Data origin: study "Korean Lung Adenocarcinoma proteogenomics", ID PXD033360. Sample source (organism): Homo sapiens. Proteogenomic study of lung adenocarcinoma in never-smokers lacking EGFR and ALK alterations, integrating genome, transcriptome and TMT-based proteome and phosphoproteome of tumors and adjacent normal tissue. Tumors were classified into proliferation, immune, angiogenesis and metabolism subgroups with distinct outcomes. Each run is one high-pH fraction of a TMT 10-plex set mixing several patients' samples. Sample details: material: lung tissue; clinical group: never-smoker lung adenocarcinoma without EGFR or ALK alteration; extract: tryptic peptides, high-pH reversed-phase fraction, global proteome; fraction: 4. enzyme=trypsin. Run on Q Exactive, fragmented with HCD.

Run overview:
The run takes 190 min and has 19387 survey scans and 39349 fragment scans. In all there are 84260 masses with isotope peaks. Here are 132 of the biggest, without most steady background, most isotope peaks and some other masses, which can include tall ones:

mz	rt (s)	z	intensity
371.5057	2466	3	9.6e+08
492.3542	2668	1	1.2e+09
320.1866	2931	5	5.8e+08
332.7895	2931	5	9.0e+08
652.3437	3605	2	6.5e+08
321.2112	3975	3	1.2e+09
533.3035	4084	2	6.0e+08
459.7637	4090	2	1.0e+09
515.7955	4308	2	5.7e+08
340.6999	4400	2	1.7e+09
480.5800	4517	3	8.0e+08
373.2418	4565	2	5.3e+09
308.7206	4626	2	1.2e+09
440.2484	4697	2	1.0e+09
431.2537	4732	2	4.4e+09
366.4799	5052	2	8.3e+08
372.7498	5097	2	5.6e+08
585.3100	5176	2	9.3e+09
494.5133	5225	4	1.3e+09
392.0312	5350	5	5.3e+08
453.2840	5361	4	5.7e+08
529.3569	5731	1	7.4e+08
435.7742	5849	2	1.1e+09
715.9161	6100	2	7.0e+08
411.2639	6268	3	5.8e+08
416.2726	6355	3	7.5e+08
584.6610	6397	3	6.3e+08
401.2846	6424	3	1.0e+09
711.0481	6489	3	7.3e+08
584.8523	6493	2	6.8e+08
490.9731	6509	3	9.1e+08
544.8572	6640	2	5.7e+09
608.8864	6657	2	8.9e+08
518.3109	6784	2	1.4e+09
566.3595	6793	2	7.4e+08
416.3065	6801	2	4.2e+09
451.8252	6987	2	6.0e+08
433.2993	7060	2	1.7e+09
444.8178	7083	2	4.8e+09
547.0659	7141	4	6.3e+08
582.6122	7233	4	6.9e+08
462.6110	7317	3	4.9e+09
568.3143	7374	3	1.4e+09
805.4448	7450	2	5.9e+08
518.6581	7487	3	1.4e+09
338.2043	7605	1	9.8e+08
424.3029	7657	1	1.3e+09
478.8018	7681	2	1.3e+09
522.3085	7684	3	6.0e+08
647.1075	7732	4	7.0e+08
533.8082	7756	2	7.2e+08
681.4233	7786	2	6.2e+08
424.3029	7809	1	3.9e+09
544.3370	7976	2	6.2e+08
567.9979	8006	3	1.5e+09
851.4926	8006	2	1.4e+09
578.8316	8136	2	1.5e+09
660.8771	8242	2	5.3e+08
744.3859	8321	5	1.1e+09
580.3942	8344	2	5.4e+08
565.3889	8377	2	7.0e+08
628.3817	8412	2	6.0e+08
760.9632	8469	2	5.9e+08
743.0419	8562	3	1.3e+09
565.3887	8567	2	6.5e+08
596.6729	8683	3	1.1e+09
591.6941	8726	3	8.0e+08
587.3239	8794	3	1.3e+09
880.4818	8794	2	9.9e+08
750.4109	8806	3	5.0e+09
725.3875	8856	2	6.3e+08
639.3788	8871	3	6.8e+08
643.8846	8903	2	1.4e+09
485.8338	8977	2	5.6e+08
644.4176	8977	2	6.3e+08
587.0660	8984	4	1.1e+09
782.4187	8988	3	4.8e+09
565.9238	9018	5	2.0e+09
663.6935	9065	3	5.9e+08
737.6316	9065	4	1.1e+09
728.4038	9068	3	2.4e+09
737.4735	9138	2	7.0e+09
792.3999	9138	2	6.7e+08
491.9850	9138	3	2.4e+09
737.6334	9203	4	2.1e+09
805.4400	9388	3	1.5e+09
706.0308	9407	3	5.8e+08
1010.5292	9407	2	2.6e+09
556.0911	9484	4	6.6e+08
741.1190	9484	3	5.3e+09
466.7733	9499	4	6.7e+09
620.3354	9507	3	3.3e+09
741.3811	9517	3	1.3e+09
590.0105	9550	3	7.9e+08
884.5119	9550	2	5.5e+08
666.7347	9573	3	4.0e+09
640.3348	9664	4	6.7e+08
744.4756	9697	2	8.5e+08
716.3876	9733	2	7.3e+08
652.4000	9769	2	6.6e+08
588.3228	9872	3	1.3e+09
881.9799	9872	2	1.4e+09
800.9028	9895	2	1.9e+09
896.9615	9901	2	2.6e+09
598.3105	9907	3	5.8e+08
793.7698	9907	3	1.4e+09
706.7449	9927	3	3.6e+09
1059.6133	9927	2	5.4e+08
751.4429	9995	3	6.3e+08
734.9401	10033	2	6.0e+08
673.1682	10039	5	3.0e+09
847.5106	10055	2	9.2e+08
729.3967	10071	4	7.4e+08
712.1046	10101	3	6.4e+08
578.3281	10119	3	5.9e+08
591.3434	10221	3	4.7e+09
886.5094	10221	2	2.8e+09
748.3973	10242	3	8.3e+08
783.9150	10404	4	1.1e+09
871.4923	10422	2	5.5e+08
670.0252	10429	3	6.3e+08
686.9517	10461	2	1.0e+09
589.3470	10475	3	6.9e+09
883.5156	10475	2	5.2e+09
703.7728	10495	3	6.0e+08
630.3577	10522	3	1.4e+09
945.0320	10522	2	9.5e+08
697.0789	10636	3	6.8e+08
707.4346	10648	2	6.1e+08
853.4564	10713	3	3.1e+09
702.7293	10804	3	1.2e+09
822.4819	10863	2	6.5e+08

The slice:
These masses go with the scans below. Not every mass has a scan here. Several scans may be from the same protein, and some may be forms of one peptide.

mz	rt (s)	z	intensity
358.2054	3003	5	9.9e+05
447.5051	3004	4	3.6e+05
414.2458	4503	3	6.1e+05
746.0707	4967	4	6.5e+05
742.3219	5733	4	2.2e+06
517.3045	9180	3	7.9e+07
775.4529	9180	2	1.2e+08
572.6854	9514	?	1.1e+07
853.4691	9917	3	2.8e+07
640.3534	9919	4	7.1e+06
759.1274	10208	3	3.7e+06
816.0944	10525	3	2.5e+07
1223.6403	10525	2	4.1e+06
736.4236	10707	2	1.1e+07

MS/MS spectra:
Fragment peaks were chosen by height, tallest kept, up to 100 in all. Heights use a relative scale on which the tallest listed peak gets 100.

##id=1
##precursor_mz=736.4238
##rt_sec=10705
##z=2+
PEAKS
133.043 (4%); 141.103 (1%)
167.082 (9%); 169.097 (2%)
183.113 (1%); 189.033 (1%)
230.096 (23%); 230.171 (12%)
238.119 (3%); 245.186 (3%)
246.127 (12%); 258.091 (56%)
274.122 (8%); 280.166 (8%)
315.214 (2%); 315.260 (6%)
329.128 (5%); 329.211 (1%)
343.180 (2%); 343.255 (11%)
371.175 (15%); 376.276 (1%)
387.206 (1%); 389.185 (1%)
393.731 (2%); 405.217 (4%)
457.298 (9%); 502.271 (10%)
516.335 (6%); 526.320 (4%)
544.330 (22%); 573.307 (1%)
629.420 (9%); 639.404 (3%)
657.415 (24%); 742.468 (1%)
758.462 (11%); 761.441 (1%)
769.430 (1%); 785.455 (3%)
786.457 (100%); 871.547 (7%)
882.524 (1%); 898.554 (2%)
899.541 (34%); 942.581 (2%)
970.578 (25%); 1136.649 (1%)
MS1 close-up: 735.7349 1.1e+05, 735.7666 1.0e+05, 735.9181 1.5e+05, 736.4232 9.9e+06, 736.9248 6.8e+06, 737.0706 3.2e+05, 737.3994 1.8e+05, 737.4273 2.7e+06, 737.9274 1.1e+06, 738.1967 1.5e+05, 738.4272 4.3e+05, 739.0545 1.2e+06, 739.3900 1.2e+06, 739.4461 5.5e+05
ID: (+229.16)-INSIEIAPC(+57.02)LL
Assignment confidence: secure
Source protein: Large ribosomal subunit protein bL21m (MRPL21, Q7Z2W9)
Fragment annotation:
133.043 → imm(C(cam))
141.103 → internal AP-CO
169.097 → internal AP
230.096 → internal PC(+57.02)-CO
230.171 → intact tag
245.186 → y2
246.127 → internal C(+57.02)L-CO
258.091 → internal PC(+57.02)
274.122 → internal C(+57.02)L
315.260 → a1
329.128 → internal APC(+57.02)
343.255 → b1
371.175 → internal PC(+57.02)L
387.206 → y3-H2O
405.217 → y3
457.298 → b2
502.271 → y4
516.335 → a3
526.320 → b3-H2O
544.330 → b3
573.307 → y5
629.420 → a4
639.404 → b4-H2O
657.415 → b4
758.462 → a5
769.430 → b5-NH3
786.457 → b5
871.547 → a6
899.541 → b6
942.581 → a7
970.578 → b7

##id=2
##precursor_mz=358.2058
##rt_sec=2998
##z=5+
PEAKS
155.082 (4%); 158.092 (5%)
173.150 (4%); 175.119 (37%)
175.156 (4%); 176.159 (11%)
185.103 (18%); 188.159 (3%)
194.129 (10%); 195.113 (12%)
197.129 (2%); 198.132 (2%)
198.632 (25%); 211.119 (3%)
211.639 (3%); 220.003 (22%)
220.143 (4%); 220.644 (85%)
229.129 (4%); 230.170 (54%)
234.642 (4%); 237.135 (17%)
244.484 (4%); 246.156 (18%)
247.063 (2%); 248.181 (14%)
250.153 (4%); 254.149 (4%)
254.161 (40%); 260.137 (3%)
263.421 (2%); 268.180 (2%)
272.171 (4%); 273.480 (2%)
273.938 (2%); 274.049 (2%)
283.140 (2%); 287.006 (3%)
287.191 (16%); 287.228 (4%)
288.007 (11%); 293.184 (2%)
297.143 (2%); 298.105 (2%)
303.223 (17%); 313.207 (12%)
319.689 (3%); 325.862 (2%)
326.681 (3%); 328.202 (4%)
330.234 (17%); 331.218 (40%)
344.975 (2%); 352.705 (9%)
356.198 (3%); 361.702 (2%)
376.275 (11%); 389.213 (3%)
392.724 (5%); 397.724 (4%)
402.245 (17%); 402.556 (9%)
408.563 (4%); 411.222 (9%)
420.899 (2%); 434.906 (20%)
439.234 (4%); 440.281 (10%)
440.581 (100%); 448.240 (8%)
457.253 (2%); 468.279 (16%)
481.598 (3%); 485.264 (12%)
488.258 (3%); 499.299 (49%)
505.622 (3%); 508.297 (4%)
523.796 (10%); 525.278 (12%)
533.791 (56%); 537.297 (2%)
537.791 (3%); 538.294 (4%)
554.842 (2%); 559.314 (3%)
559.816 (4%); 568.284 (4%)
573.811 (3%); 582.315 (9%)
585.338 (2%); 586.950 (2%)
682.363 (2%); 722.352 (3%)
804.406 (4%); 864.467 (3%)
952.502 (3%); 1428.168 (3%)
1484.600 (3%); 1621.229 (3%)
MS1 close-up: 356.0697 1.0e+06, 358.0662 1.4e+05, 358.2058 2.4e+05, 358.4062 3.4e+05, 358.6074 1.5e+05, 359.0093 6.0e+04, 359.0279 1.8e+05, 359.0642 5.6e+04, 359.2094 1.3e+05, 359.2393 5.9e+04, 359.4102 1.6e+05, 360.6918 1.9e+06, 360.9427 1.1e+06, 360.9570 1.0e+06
ID: (+229.16)-THPRPGQERPGVAR
Assignment confidence: secure
Source protein: Microtubule-associated protein 1S (MAP1S, Q66K74)
Fragment annotation:
155.082 → internal PG
158.092 → y1-NH3
175.119 → y1
229.129 → y2-NH3
230.170 → intact tag
234.642 → b2++
246.156 → y2
250.153 → y5++
254.149 → internal PGV
254.161 → internal PR
283.140 → internal PGQ
303.223 → a1
319.689 → y6-NH3++
328.202 → y6++
331.218 → b1
352.705 → b4-NH3++
356.198 → y10+++
392.724 → y7++
402.245 → y4
440.281 → a2
440.581 → y12+++
448.240 → y8-NH3++
468.279 → b2
481.598 → b11+++
485.264 → y9++
499.299 → y5
525.278 → y10-NH3++
533.791 → y10++
538.294 → b13+++
568.284 → internal PGQER
952.502 → y9-NH3

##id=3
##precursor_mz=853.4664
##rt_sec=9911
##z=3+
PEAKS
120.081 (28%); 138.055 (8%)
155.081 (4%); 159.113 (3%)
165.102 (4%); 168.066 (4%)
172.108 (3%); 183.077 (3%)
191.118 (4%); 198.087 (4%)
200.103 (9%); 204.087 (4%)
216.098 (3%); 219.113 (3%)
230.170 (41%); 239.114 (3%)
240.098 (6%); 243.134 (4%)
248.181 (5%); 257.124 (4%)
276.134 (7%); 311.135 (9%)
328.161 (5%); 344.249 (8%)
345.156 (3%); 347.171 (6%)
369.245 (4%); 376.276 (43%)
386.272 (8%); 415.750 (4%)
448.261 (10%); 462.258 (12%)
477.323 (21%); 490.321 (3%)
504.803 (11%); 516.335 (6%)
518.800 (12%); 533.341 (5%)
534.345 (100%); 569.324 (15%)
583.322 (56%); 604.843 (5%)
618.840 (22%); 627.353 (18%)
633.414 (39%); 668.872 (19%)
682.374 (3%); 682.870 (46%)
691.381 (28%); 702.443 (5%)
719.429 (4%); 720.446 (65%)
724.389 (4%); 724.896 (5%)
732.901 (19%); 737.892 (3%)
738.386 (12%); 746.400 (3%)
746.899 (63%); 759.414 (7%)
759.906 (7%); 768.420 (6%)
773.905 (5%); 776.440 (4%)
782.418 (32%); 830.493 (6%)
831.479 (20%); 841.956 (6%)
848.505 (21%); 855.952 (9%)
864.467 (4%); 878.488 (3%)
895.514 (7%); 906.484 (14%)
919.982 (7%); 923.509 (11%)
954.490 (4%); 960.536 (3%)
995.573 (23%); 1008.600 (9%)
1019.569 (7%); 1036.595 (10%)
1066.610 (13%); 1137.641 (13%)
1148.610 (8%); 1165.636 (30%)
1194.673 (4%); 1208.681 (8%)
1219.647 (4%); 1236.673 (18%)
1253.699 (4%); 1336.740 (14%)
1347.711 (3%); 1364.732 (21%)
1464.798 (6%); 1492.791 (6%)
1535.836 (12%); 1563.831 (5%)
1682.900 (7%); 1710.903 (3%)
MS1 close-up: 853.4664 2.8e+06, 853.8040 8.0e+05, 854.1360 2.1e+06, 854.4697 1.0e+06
ID: (+229.16)-RWFGFLEAQQAFQSVGTK(+229.16)
Assignment confidence: secure
Source protein: Bifunctional glutamate/proline--tRNA ligase (EPRS1, P07814)
Fragment annotation:
120.081 → imm(F)
172.108 → internal AQ-CO
191.118 → internal AF-CO
198.087 → internal QS-H2O
200.103 → internal AQ
216.098 → internal QS
219.113 → internal AF
230.170 → intact tag
243.134 → internal LE
257.124 → internal QQ
276.134 → internal FQ
328.161 → internal AQQ
347.171 → internal QAF
376.276 → y1
386.272 → b1
415.750 → y6-H2O++
462.258 → b5++
477.323 → y2
516.335 → y3-H2O
518.800 → b6++
534.345 → y3
583.322 → b7++
618.840 → b8++
633.414 → y4
682.870 → b9++
720.446 → y5
737.892 → b10-H2O++
738.386 → b10-NH3++
746.899 → b10++
759.414 → b4-NH3
773.905 → b11-NH3++
776.440 → b4
782.418 → b11++
830.493 → y6-H2O
831.479 → y6-NH3
848.505 → y6
855.952 → b12++
895.514 → a5
906.484 → b5-NH3
919.982 → b13++
923.509 → b5
954.490 → b14-H2O++
995.573 → y7
1008.600 → a6
1019.569 → b6-NH3
1036.595 → b6
1066.610 → y8
1137.641 → a7
1148.610 → b7-NH3
1165.636 → b7
1194.673 → y9
1208.681 → a8
1219.647 → b8-NH3
1236.673 → b8
1336.740 → a9
1347.711 → b9-NH3
1364.732 → b9
1464.798 → a10
1492.791 → b10
1535.836 → a11
1563.831 → b11
1682.900 → a12
1710.903 → b12

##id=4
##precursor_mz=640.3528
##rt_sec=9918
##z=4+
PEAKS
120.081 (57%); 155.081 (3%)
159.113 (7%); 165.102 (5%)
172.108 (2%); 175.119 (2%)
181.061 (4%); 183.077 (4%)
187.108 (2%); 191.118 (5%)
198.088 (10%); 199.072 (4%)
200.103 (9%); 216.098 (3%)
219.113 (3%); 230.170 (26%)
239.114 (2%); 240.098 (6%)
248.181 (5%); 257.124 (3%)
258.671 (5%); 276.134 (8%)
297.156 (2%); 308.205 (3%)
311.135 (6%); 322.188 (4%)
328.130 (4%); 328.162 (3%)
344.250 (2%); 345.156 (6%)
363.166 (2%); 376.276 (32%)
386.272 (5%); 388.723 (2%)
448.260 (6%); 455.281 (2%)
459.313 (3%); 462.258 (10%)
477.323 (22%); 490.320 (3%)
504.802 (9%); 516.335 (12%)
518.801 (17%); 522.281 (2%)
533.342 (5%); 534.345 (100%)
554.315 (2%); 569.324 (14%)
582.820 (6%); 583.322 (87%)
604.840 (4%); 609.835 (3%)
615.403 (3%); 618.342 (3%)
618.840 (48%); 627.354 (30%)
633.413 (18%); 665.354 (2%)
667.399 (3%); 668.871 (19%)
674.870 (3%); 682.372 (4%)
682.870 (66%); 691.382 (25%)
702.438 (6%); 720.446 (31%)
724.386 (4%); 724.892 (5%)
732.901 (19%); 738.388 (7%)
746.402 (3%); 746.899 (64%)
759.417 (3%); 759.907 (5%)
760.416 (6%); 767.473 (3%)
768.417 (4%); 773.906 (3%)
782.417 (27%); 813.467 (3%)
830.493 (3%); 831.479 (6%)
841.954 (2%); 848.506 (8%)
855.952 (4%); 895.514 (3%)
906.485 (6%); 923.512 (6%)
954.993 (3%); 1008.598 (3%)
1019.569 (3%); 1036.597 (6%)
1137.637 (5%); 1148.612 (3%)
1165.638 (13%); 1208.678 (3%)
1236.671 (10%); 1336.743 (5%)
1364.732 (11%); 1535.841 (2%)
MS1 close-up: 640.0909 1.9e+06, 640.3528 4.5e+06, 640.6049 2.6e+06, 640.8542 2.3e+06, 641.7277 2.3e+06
The same neutral mass as scan 3, in a different charge state and at about the same time. Shared peaks include scan 3's b11++, b12++, y1, y2, y3, y4, y5 and y6.
ID: (+229.16)-RWFGFLEAQQAFQSVGTK(+229.16)
Assignment confidence: secure
Source protein: Bifunctional glutamate/proline--tRNA ligase (EPRS1, P07814)
Fragment annotation:
120.081 → imm(F)
159.113 → internal SV-CO
172.108 → internal AQ-CO
187.108 → internal SV
191.118 → internal AF-CO
198.088 → internal QS-H2O
200.103 → internal AQ
216.098 → internal QS
219.113 → internal AF
230.170 → intact tag
257.124 → internal QQ
258.671 → y3-H2O++
276.134 → internal FQ
308.205 → y4-H2O++
328.162 → internal AQQ
345.156 → internal FQS-H2O
363.166 → internal FQS
376.276 → y1
386.272 → b1
388.723 → b4++
459.313 → y2-H2O
462.258 → b5++
477.323 → y2
516.335 → y3-H2O
518.801 → b6++
534.345 → y3
583.322 → b7++
609.835 → b8-H2O++
615.403 → y4-H2O
618.840 → b8++
633.413 → y4
682.870 → b9++
702.438 → y5-H2O
720.446 → y5
738.388 → b10-NH3++
746.899 → b10++
759.417 → b4-NH3
773.906 → b11-NH3++
782.417 → b11++
830.493 → y6-H2O
831.479 → y6-NH3
848.506 → y6
855.952 → b12++
895.514 → a5
906.485 → b5-NH3
923.512 → b5
954.993 → b14-NH3++
1008.598 → a6
1019.569 → b6-NH3
1036.597 → b6
1137.637 → a7
1148.612 → b7-NH3
1165.638 → b7
1208.678 → a8
1236.671 → b8
1336.743 → a9
1364.732 → b9

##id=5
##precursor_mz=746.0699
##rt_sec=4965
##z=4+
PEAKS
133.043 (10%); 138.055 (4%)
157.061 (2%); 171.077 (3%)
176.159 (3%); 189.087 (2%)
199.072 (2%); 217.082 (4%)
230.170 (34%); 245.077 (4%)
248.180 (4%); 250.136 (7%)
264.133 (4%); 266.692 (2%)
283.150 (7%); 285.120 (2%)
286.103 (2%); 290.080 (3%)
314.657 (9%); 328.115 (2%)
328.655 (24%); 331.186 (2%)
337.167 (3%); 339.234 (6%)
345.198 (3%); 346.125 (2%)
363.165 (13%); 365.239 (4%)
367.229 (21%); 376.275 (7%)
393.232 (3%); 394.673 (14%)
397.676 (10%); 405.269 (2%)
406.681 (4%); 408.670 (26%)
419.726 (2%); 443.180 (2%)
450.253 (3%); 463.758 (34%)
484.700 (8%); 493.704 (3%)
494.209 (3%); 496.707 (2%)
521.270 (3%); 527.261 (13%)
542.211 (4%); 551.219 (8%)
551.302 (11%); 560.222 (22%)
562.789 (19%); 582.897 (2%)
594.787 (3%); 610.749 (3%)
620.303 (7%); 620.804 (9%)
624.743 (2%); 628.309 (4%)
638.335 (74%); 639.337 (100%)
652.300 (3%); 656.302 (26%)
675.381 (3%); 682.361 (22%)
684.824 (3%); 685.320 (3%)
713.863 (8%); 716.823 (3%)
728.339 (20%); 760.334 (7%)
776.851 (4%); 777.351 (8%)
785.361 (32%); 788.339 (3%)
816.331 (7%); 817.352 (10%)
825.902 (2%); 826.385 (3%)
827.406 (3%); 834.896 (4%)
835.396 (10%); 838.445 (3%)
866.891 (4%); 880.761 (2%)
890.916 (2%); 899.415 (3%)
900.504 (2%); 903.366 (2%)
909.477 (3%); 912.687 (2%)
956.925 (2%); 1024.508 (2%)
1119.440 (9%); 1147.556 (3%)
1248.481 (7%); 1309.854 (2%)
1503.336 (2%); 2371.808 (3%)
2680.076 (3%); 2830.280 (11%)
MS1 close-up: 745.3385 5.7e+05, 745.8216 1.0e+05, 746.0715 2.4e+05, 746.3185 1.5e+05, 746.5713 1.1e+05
ID: (+229.16)-HC(+57.02)EC(+57.02)STDEVNSEDM(+15.99)DAYC(+57.02)RK(+229.16) via the M+1 peak
Assignment confidence: secure
Source protein: Integrin beta-1 (ITGB1, P05556)
Fragment annotation:
133.043 → imm(C(cam))
230.170 → intact tag
264.133 → b2++
266.692 → y2++
328.115 → internal TDE-H2O
328.655 → b3++
339.234 → a1
346.125 → internal TDE
367.229 → b1
376.275 → y1
408.670 → b4++
419.726 → y4-NH3++
443.180 → b5-H2O++
463.758 → y5++
493.704 → b6-H2O++
494.209 → b6-H2O++ M+1
521.270 → y6++
527.261 → b2
551.219 → b7-H2O++
560.222 → b7++
562.789 → y7-CH4SO++
594.787 → y7++
620.303 → y8-CH4SO++
620.804 → y8-CH4SO++ M+1
624.743 → b8++
628.309 → a3
652.300 → y8++
656.302 → b3
675.381 → y3-NH3
684.824 → y9-CH4SO++
685.320 → y9-CH4SO++ M+1
716.823 → y9++
728.339 → y10-CH4SO++
760.334 → y10++
785.361 → y11-CH4SO++
788.339 → a4
816.331 → b4
817.352 → y11++
834.896 → y12-CH4SO++
835.396 → y12-CH4SO++ M+1
838.445 → y4-NH3
866.891 → y12++
903.366 → b5
909.477 → y5-NH3
1024.508 → y6-NH3
1119.440 → b7
1248.481 → b8

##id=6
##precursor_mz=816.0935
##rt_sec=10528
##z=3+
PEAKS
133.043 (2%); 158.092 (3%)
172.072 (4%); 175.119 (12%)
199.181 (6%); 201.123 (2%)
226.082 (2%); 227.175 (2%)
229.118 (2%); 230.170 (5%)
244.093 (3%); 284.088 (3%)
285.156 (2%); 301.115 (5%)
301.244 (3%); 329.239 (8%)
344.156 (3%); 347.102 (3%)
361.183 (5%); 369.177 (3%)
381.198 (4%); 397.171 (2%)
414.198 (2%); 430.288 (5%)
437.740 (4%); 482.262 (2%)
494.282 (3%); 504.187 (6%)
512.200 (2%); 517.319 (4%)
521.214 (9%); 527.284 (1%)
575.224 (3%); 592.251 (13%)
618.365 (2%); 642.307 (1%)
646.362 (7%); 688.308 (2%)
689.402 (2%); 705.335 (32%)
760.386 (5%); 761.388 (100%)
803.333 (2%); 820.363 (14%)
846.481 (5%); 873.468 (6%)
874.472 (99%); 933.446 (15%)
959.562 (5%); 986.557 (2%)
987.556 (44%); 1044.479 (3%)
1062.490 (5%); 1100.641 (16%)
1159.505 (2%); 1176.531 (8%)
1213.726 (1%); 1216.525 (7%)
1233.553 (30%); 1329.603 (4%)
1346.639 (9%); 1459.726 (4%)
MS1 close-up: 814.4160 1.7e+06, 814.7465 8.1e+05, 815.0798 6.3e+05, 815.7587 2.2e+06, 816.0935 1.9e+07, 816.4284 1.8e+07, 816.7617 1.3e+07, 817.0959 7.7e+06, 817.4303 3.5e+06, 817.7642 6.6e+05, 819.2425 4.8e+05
ID: (+229.16)-VTSEDLILIGNELDLAC(+57.02)GER
Assignment confidence: secure
Source protein: Large ribosomal subunit protein bL21m (MRPL21, Q7Z2W9)
Fragment annotation:
133.043 → imm(C(cam))
158.092 → y1-NH3
172.072 → internal GN
175.119 → y1
199.181 → internal LI-CO
201.123 → internal DL-CO
226.082 → internal NE-H2O
227.175 → internal LI
229.118 → internal DL
230.170 → intact tag
244.093 → internal NE
285.156 → internal IGN
301.115 → internal GNE
301.244 → a1
329.239 → b1
344.156 → y3-NH3
347.102 → internal C(+57.02)GE
361.183 → y3
414.198 → internal IGNE
430.288 → b2
504.187 → y4-NH3
517.319 → b3
521.214 → y4
575.224 → y5-NH3
592.251 → y5
618.365 → a4
646.362 → b4
688.308 → y6-NH3
705.335 → y6
761.388 → b5
803.333 → y7-NH3
820.363 → y7
846.481 → a6
874.472 → b6
933.446 → y8
959.562 → a7
987.556 → b7
1044.479 → y9-H2O
1062.490 → y9
1100.641 → b8
1159.505 → y10-NH3
1176.531 → y10
1213.726 → b9
1216.525 → y11-NH3
1233.553 → y11
1329.603 → y12-NH3
1346.639 → y12
1459.726 → y13

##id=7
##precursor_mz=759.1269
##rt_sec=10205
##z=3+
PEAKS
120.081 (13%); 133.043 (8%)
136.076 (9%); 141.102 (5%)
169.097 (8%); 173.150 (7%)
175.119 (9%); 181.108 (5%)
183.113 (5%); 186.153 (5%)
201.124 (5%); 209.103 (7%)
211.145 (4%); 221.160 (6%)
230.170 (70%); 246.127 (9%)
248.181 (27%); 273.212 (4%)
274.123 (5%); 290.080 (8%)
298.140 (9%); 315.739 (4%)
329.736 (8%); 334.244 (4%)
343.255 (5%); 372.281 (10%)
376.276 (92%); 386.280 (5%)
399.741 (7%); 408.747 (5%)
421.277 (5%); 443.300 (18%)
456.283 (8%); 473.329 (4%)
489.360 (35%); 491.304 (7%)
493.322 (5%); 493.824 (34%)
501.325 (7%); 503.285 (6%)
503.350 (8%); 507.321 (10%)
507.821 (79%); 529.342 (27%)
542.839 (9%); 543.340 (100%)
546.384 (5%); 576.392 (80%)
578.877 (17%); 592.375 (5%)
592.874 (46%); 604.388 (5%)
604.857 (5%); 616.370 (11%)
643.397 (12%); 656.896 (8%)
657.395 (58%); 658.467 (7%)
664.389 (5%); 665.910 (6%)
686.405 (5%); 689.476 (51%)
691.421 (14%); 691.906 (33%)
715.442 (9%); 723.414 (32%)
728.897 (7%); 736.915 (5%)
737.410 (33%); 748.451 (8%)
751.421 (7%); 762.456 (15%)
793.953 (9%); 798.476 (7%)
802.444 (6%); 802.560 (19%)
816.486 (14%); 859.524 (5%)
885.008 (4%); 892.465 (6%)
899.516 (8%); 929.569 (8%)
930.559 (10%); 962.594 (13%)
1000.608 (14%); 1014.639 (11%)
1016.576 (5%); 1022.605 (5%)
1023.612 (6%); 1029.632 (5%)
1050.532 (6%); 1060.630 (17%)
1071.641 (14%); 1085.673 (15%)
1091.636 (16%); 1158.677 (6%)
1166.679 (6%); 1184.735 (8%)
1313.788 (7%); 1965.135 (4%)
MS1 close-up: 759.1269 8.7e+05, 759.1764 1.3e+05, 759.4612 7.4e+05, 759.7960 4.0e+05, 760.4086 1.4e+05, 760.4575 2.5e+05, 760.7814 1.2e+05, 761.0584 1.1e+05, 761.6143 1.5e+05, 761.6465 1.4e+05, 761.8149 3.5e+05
ID: (+229.16)-AK(+229.16)INEAVEC(+57.02)LLSLK(+229.16)
Assignment confidence: secure
Source protein: Bifunctional glutamate/proline--tRNA ligase (EPRS1, P07814)
Fragment annotation:
133.043 → imm(C(cam))
183.113 → internal LS-H2O
201.124 → internal LS
230.170 → intact tag
246.127 → internal C(+57.02)L-CO
273.212 → a1
274.123 → internal C(+57.02)L
290.080 → internal EC(+57.02)
329.736 → b2++
376.276 → y1
386.280 → b3++
443.300 → b4++
489.360 → y2
507.821 → b5++
543.340 → b6++
576.392 → y3
592.874 → b7++
657.395 → b8++
658.467 → b2
689.476 → y4
728.897 → b9-NH3++
737.410 → b9++
793.953 → b10++
802.560 → y5
885.008 → b12-H2O++
962.594 → y6
1014.639 → b5
1085.673 → b6
1091.636 → y7
1184.735 → b7
1313.788 → b8

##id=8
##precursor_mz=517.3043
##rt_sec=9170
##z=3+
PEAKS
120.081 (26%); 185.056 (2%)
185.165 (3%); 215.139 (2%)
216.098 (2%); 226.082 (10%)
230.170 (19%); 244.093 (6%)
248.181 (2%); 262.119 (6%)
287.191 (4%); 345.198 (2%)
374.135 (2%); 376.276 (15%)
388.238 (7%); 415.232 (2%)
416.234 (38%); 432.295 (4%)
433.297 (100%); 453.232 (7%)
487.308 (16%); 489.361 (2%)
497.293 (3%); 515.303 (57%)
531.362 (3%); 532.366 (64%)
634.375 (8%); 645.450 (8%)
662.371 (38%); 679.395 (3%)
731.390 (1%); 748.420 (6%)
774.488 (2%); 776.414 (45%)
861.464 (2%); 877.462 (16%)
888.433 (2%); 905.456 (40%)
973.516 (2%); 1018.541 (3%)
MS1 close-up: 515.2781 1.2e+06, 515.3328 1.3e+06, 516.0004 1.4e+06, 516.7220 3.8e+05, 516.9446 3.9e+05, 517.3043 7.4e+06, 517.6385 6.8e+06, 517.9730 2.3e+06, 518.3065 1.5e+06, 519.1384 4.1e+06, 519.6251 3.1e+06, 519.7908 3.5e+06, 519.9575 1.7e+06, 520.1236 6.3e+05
ID: (+229.16)-GEVFNELVGK(+229.16)
Assignment confidence: secure
Source protein: Integrin beta-1 (ITGB1, P05556)
Fragment annotation:
120.081 → imm(F)
216.098 → internal NE-CO
226.082 → internal NE-H2O
230.170 → intact tag
244.093 → internal NE
262.119 → internal FN
287.191 → b1
376.276 → y1
388.238 → a2
416.234 → b2
433.297 → y2
487.308 → a3
497.293 → b3-H2O
515.303 → b3
532.366 → y3
634.375 → a4
645.450 → y4
662.371 → b4
748.420 → a5
774.488 → y5
776.414 → b5
877.462 → a6
888.433 → b6-NH3
905.456 → b6
1018.541 → b7

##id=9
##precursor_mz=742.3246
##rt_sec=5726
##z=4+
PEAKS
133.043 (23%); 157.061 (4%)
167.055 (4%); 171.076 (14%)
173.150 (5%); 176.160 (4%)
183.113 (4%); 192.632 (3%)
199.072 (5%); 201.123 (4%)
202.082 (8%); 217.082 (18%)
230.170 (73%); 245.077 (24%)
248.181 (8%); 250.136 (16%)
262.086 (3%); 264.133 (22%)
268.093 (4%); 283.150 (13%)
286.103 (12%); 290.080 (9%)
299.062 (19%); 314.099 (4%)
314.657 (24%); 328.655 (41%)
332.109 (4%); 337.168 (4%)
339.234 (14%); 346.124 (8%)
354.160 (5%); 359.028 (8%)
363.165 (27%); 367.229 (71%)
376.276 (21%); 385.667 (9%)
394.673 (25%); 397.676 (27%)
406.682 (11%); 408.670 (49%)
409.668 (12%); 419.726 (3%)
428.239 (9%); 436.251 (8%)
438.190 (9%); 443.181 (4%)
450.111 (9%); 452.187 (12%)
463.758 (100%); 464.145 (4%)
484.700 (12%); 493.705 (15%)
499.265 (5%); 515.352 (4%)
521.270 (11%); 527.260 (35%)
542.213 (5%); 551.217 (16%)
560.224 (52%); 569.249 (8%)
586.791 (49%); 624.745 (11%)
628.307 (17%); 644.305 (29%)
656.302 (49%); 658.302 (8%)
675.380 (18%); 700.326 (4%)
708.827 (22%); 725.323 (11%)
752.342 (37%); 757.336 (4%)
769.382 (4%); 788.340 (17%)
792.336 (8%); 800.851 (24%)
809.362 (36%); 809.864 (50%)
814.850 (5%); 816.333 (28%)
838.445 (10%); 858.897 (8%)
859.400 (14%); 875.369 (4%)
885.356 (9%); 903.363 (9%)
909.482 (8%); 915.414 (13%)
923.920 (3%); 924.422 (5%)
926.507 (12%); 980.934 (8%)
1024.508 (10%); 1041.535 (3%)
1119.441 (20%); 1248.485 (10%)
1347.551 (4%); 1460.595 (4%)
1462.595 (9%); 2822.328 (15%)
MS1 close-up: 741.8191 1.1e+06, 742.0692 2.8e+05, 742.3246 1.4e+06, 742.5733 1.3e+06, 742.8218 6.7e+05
ID: (+229.16)-HC(+57.02)EC(+57.02)STDEVNSEDMDAYC(+57.02)RK(+229.16) via the M+2 peak
Assignment confidence: secure
Source protein: Integrin beta-1 (ITGB1, P05556)
Fragment annotation:
133.043 → imm(C(cam))
199.072 → internal TD-H2O
202.082 → internal NS
217.082 → internal TD
230.170 → intact tag
245.077 → internal DE
262.086 → internal C(+57.02)E-CO
264.133 → b2++
290.080 → internal C(+57.02)E
314.099 → internal SED-H2O
328.655 → b3++
332.109 → internal SED
339.234 → a1
346.124 → internal TDE
367.229 → b1
376.276 → y1
408.670 → b4++
419.726 → y4-NH3++
428.239 → y4++
443.181 → b5-H2O++
450.111 → internal C(+57.02)EC(+57.02)
452.187 → b5++
463.758 → y5++
464.145 → internal C(+57.02)STD
493.705 → b6-H2O++
499.265 → a2
515.352 → y2-NH3
521.270 → y6++
527.260 → b2
551.217 → b7-H2O++
560.224 → b7++
586.791 → y7++
624.745 → b8++
628.307 → a3
644.305 → y8++
656.302 → b3
675.380 → y3-NH3
708.827 → y9++
752.342 → y10++
788.340 → a4
800.851 → y11-NH3++
809.362 → y11++
809.864 → y11++ M+1
816.333 → b4
838.445 → y4-NH3
858.897 → y12++
859.400 → y12++ M+1
875.369 → a5
885.356 → b5-H2O
903.363 → b5
909.482 → y5-NH3
926.507 → y5
980.934 → y14++
1024.508 → y6-NH3
1041.535 → y6
1119.441 → b7
1248.485 → b8
1347.551 → b9

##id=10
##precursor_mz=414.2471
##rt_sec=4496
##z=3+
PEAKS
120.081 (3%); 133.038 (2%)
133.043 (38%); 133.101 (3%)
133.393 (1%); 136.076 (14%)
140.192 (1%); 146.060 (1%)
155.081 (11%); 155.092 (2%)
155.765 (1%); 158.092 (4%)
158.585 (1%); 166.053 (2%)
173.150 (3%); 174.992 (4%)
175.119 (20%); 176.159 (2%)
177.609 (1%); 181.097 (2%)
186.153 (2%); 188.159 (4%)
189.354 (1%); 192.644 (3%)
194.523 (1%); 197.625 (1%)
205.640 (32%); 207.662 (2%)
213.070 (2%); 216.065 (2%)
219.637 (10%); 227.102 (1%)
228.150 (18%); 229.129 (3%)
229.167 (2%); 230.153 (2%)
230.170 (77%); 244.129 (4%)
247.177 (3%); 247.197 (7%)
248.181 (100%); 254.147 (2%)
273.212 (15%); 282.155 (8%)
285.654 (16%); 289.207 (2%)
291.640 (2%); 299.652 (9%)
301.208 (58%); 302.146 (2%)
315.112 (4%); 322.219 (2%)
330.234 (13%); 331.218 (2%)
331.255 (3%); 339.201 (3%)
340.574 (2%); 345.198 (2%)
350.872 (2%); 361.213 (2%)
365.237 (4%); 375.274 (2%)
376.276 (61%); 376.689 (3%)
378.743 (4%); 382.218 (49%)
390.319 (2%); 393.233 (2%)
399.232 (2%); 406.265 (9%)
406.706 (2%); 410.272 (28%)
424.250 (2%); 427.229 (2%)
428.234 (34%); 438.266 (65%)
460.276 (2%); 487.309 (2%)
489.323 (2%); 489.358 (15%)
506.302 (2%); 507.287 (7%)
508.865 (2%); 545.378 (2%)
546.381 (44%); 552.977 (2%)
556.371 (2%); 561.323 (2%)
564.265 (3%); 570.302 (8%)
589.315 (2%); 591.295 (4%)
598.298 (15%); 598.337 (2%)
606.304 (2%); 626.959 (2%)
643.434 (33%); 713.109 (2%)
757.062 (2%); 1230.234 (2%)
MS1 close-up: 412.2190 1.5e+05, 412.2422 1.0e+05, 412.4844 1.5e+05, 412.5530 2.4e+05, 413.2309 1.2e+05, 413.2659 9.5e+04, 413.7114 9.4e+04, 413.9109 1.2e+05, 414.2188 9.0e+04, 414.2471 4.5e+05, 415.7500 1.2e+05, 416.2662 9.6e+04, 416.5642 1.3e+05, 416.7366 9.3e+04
ID: (+229.16)-AHC(+57.02)PGIK(+229.16)
Assignment confidence: secure
Source protein: 2-oxoisovalerate dehydrogenase subunit beta, mitochondrial (BCKDHB, P21953)
Fragment annotation:
133.043 → imm(C(cam))
219.637 → b2++
230.170 → intact tag
273.212 → a1
299.652 → b3++
301.208 → b1
315.112 → internal C(+57.02)PG
322.219 → y4++
376.276 → y1
376.689 → b5++
410.272 → a2
438.266 → b2
489.358 → y2
546.381 → y3
570.302 → a3
598.298 → b3
643.434 → y4

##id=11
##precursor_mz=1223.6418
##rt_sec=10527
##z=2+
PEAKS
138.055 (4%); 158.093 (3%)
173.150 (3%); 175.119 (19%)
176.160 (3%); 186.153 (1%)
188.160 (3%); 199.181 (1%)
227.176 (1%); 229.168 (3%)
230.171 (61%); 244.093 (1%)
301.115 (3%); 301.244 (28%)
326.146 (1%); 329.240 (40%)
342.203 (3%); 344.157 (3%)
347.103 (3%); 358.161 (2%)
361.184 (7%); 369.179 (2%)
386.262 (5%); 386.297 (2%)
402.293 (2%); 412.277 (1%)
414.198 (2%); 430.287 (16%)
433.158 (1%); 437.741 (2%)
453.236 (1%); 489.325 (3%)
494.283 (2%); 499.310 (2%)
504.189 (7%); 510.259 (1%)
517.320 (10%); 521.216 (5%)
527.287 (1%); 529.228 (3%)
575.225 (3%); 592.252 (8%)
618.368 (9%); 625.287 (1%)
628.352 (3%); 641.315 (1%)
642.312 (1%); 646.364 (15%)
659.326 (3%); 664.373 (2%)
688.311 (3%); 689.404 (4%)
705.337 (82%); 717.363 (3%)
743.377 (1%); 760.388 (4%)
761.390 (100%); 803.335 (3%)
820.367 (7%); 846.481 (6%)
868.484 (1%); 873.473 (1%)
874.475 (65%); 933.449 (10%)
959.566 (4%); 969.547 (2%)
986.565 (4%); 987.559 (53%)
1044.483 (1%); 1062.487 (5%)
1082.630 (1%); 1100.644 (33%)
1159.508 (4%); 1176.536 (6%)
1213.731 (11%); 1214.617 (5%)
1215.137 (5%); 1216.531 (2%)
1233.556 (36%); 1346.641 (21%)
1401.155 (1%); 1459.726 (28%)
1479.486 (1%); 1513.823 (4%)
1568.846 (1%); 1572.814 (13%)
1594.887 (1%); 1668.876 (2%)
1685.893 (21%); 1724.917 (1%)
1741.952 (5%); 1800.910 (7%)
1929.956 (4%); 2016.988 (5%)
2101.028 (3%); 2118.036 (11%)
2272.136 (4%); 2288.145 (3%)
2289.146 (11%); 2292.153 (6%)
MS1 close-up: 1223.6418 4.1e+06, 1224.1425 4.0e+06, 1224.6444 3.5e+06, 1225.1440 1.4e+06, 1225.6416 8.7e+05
Same neutral mass as scan 6, in a different charge state and at about the same time. Recurring here: scan 6's y6, y7, y8, y9, y10, y11, y12 and y13.
ID: (+229.16)-VTSEDLILIGNELDLAC(+57.02)GER
Assignment confidence: secure
Source protein: Large ribosomal subunit protein bL21m (MRPL21, Q7Z2W9)
Fragment annotation:
158.093 → y1-NH3
175.119 → y1
199.181 → internal LI-CO
227.176 → internal LI
230.171 → intact tag
244.093 → internal NE
301.115 → internal GNE
301.244 → a1
329.240 → b1
342.203 → internal DLI
344.157 → y3-NH3
347.103 → internal C(+57.02)GE
358.161 → internal EDL
361.184 → y3
402.293 → a2
412.277 → b2-H2O
414.198 → internal IGNE
430.287 → b2
433.158 → internal TSED
489.325 → a3
499.310 → b3-H2O
504.189 → y4-NH3
517.320 → b3
521.216 → y4
575.225 → y5-NH3
592.252 → y5
618.368 → a4
628.352 → b4-H2O
646.364 → b4
688.311 → y6-NH3
705.337 → y6
743.377 → b5-H2O
761.390 → b5
803.335 → y7-NH3
820.367 → y7
846.481 → a6
874.475 → b6
933.449 → y8
959.566 → a7
969.547 → b7-H2O
987.559 → b7
1044.483 → y9-H2O
1062.487 → y9
1082.630 → b8-H2O
1100.644 → b8
1159.508 → y10-NH3
1176.536 → y10
1213.731 → b9
1215.137 → prec-NH3++
1216.531 → y11-NH3
1233.556 → y11
1346.641 → y12
1459.726 → y13
1513.823 → b12
1572.814 → y14
1668.876 → y15-NH3
1685.893 → y15
1724.917 → b14-NH3
1741.952 → b14
1800.910 → y16
1929.956 → y17
2016.988 → y18
2101.028 → y19-NH3
2118.036 → y19

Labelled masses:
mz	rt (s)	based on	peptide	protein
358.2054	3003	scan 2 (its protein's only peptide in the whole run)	(+229.16)-THPRPGQERPGVAR	MAP1S (rests on one peptide)
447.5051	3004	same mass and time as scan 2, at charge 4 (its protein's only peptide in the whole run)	(+229.16)-THPRPGQERPGVAR	MAP1S (rests on one peptide)
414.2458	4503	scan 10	(+229.16)-AHC(+57.02)PGIK(+229.16)	BCKDHB
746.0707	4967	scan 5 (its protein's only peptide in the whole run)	(+229.16)-HC(+57.02)EC(+57.02)STDEVNSEDM(+15.99)DAYC(+57.02)RK(+229.16) via the M+1 peak	ITGB1 (rests on one peptide)
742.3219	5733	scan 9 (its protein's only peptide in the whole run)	(+229.16)-HC(+57.02)EC(+57.02)STDEVNSEDMDAYC(+57.02)RK(+229.16) via the M+2 peak	ITGB1 (rests on one peptide)
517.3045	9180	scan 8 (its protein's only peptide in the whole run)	(+229.16)-GEVFNELVGK(+229.16)	ITGB1 (rests on one peptide)
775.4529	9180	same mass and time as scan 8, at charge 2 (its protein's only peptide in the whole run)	(+229.16)-GEVFNELVGK(+229.16)	ITGB1 (rests on one peptide)
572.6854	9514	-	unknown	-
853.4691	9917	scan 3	(+229.16)-RWFGFLEAQQAFQSVGTK(+229.16)	EPRS1
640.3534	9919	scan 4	(+229.16)-RWFGFLEAQQAFQSVGTK(+229.16)	EPRS1
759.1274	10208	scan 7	(+229.16)-AK(+229.16)INEAVEC(+57.02)LLSLK(+229.16)	EPRS1
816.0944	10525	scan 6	(+229.16)-VTSEDLILIGNELDLAC(+57.02)GER	MRPL21
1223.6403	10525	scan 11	(+229.16)-VTSEDLILIGNELDLAC(+57.02)GER	MRPL21
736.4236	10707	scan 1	(+229.16)-INSIEIAPC(+57.02)LL	MRPL21

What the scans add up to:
- Scans 1, 6 and 11: 2 peptides of Large ribosomal subunit protein bL21m (MRPL21, Q7Z2W9). These scans cover residues 108-127 and 195-205 of its 205 residues.
- Scans 3, 4 and 7: 2 peptides of Bifunctional glutamate/proline--tRNA ligase (EPRS1, P07814). These scans cover residues 149-166 and 848-861 of its 1512 residues.
- Scans 5, 8 and 9: 2 peptides of Integrin beta-1 (ITGB1, P05556). These scans cover residues 229-238 and 499-518 of its 798 residues.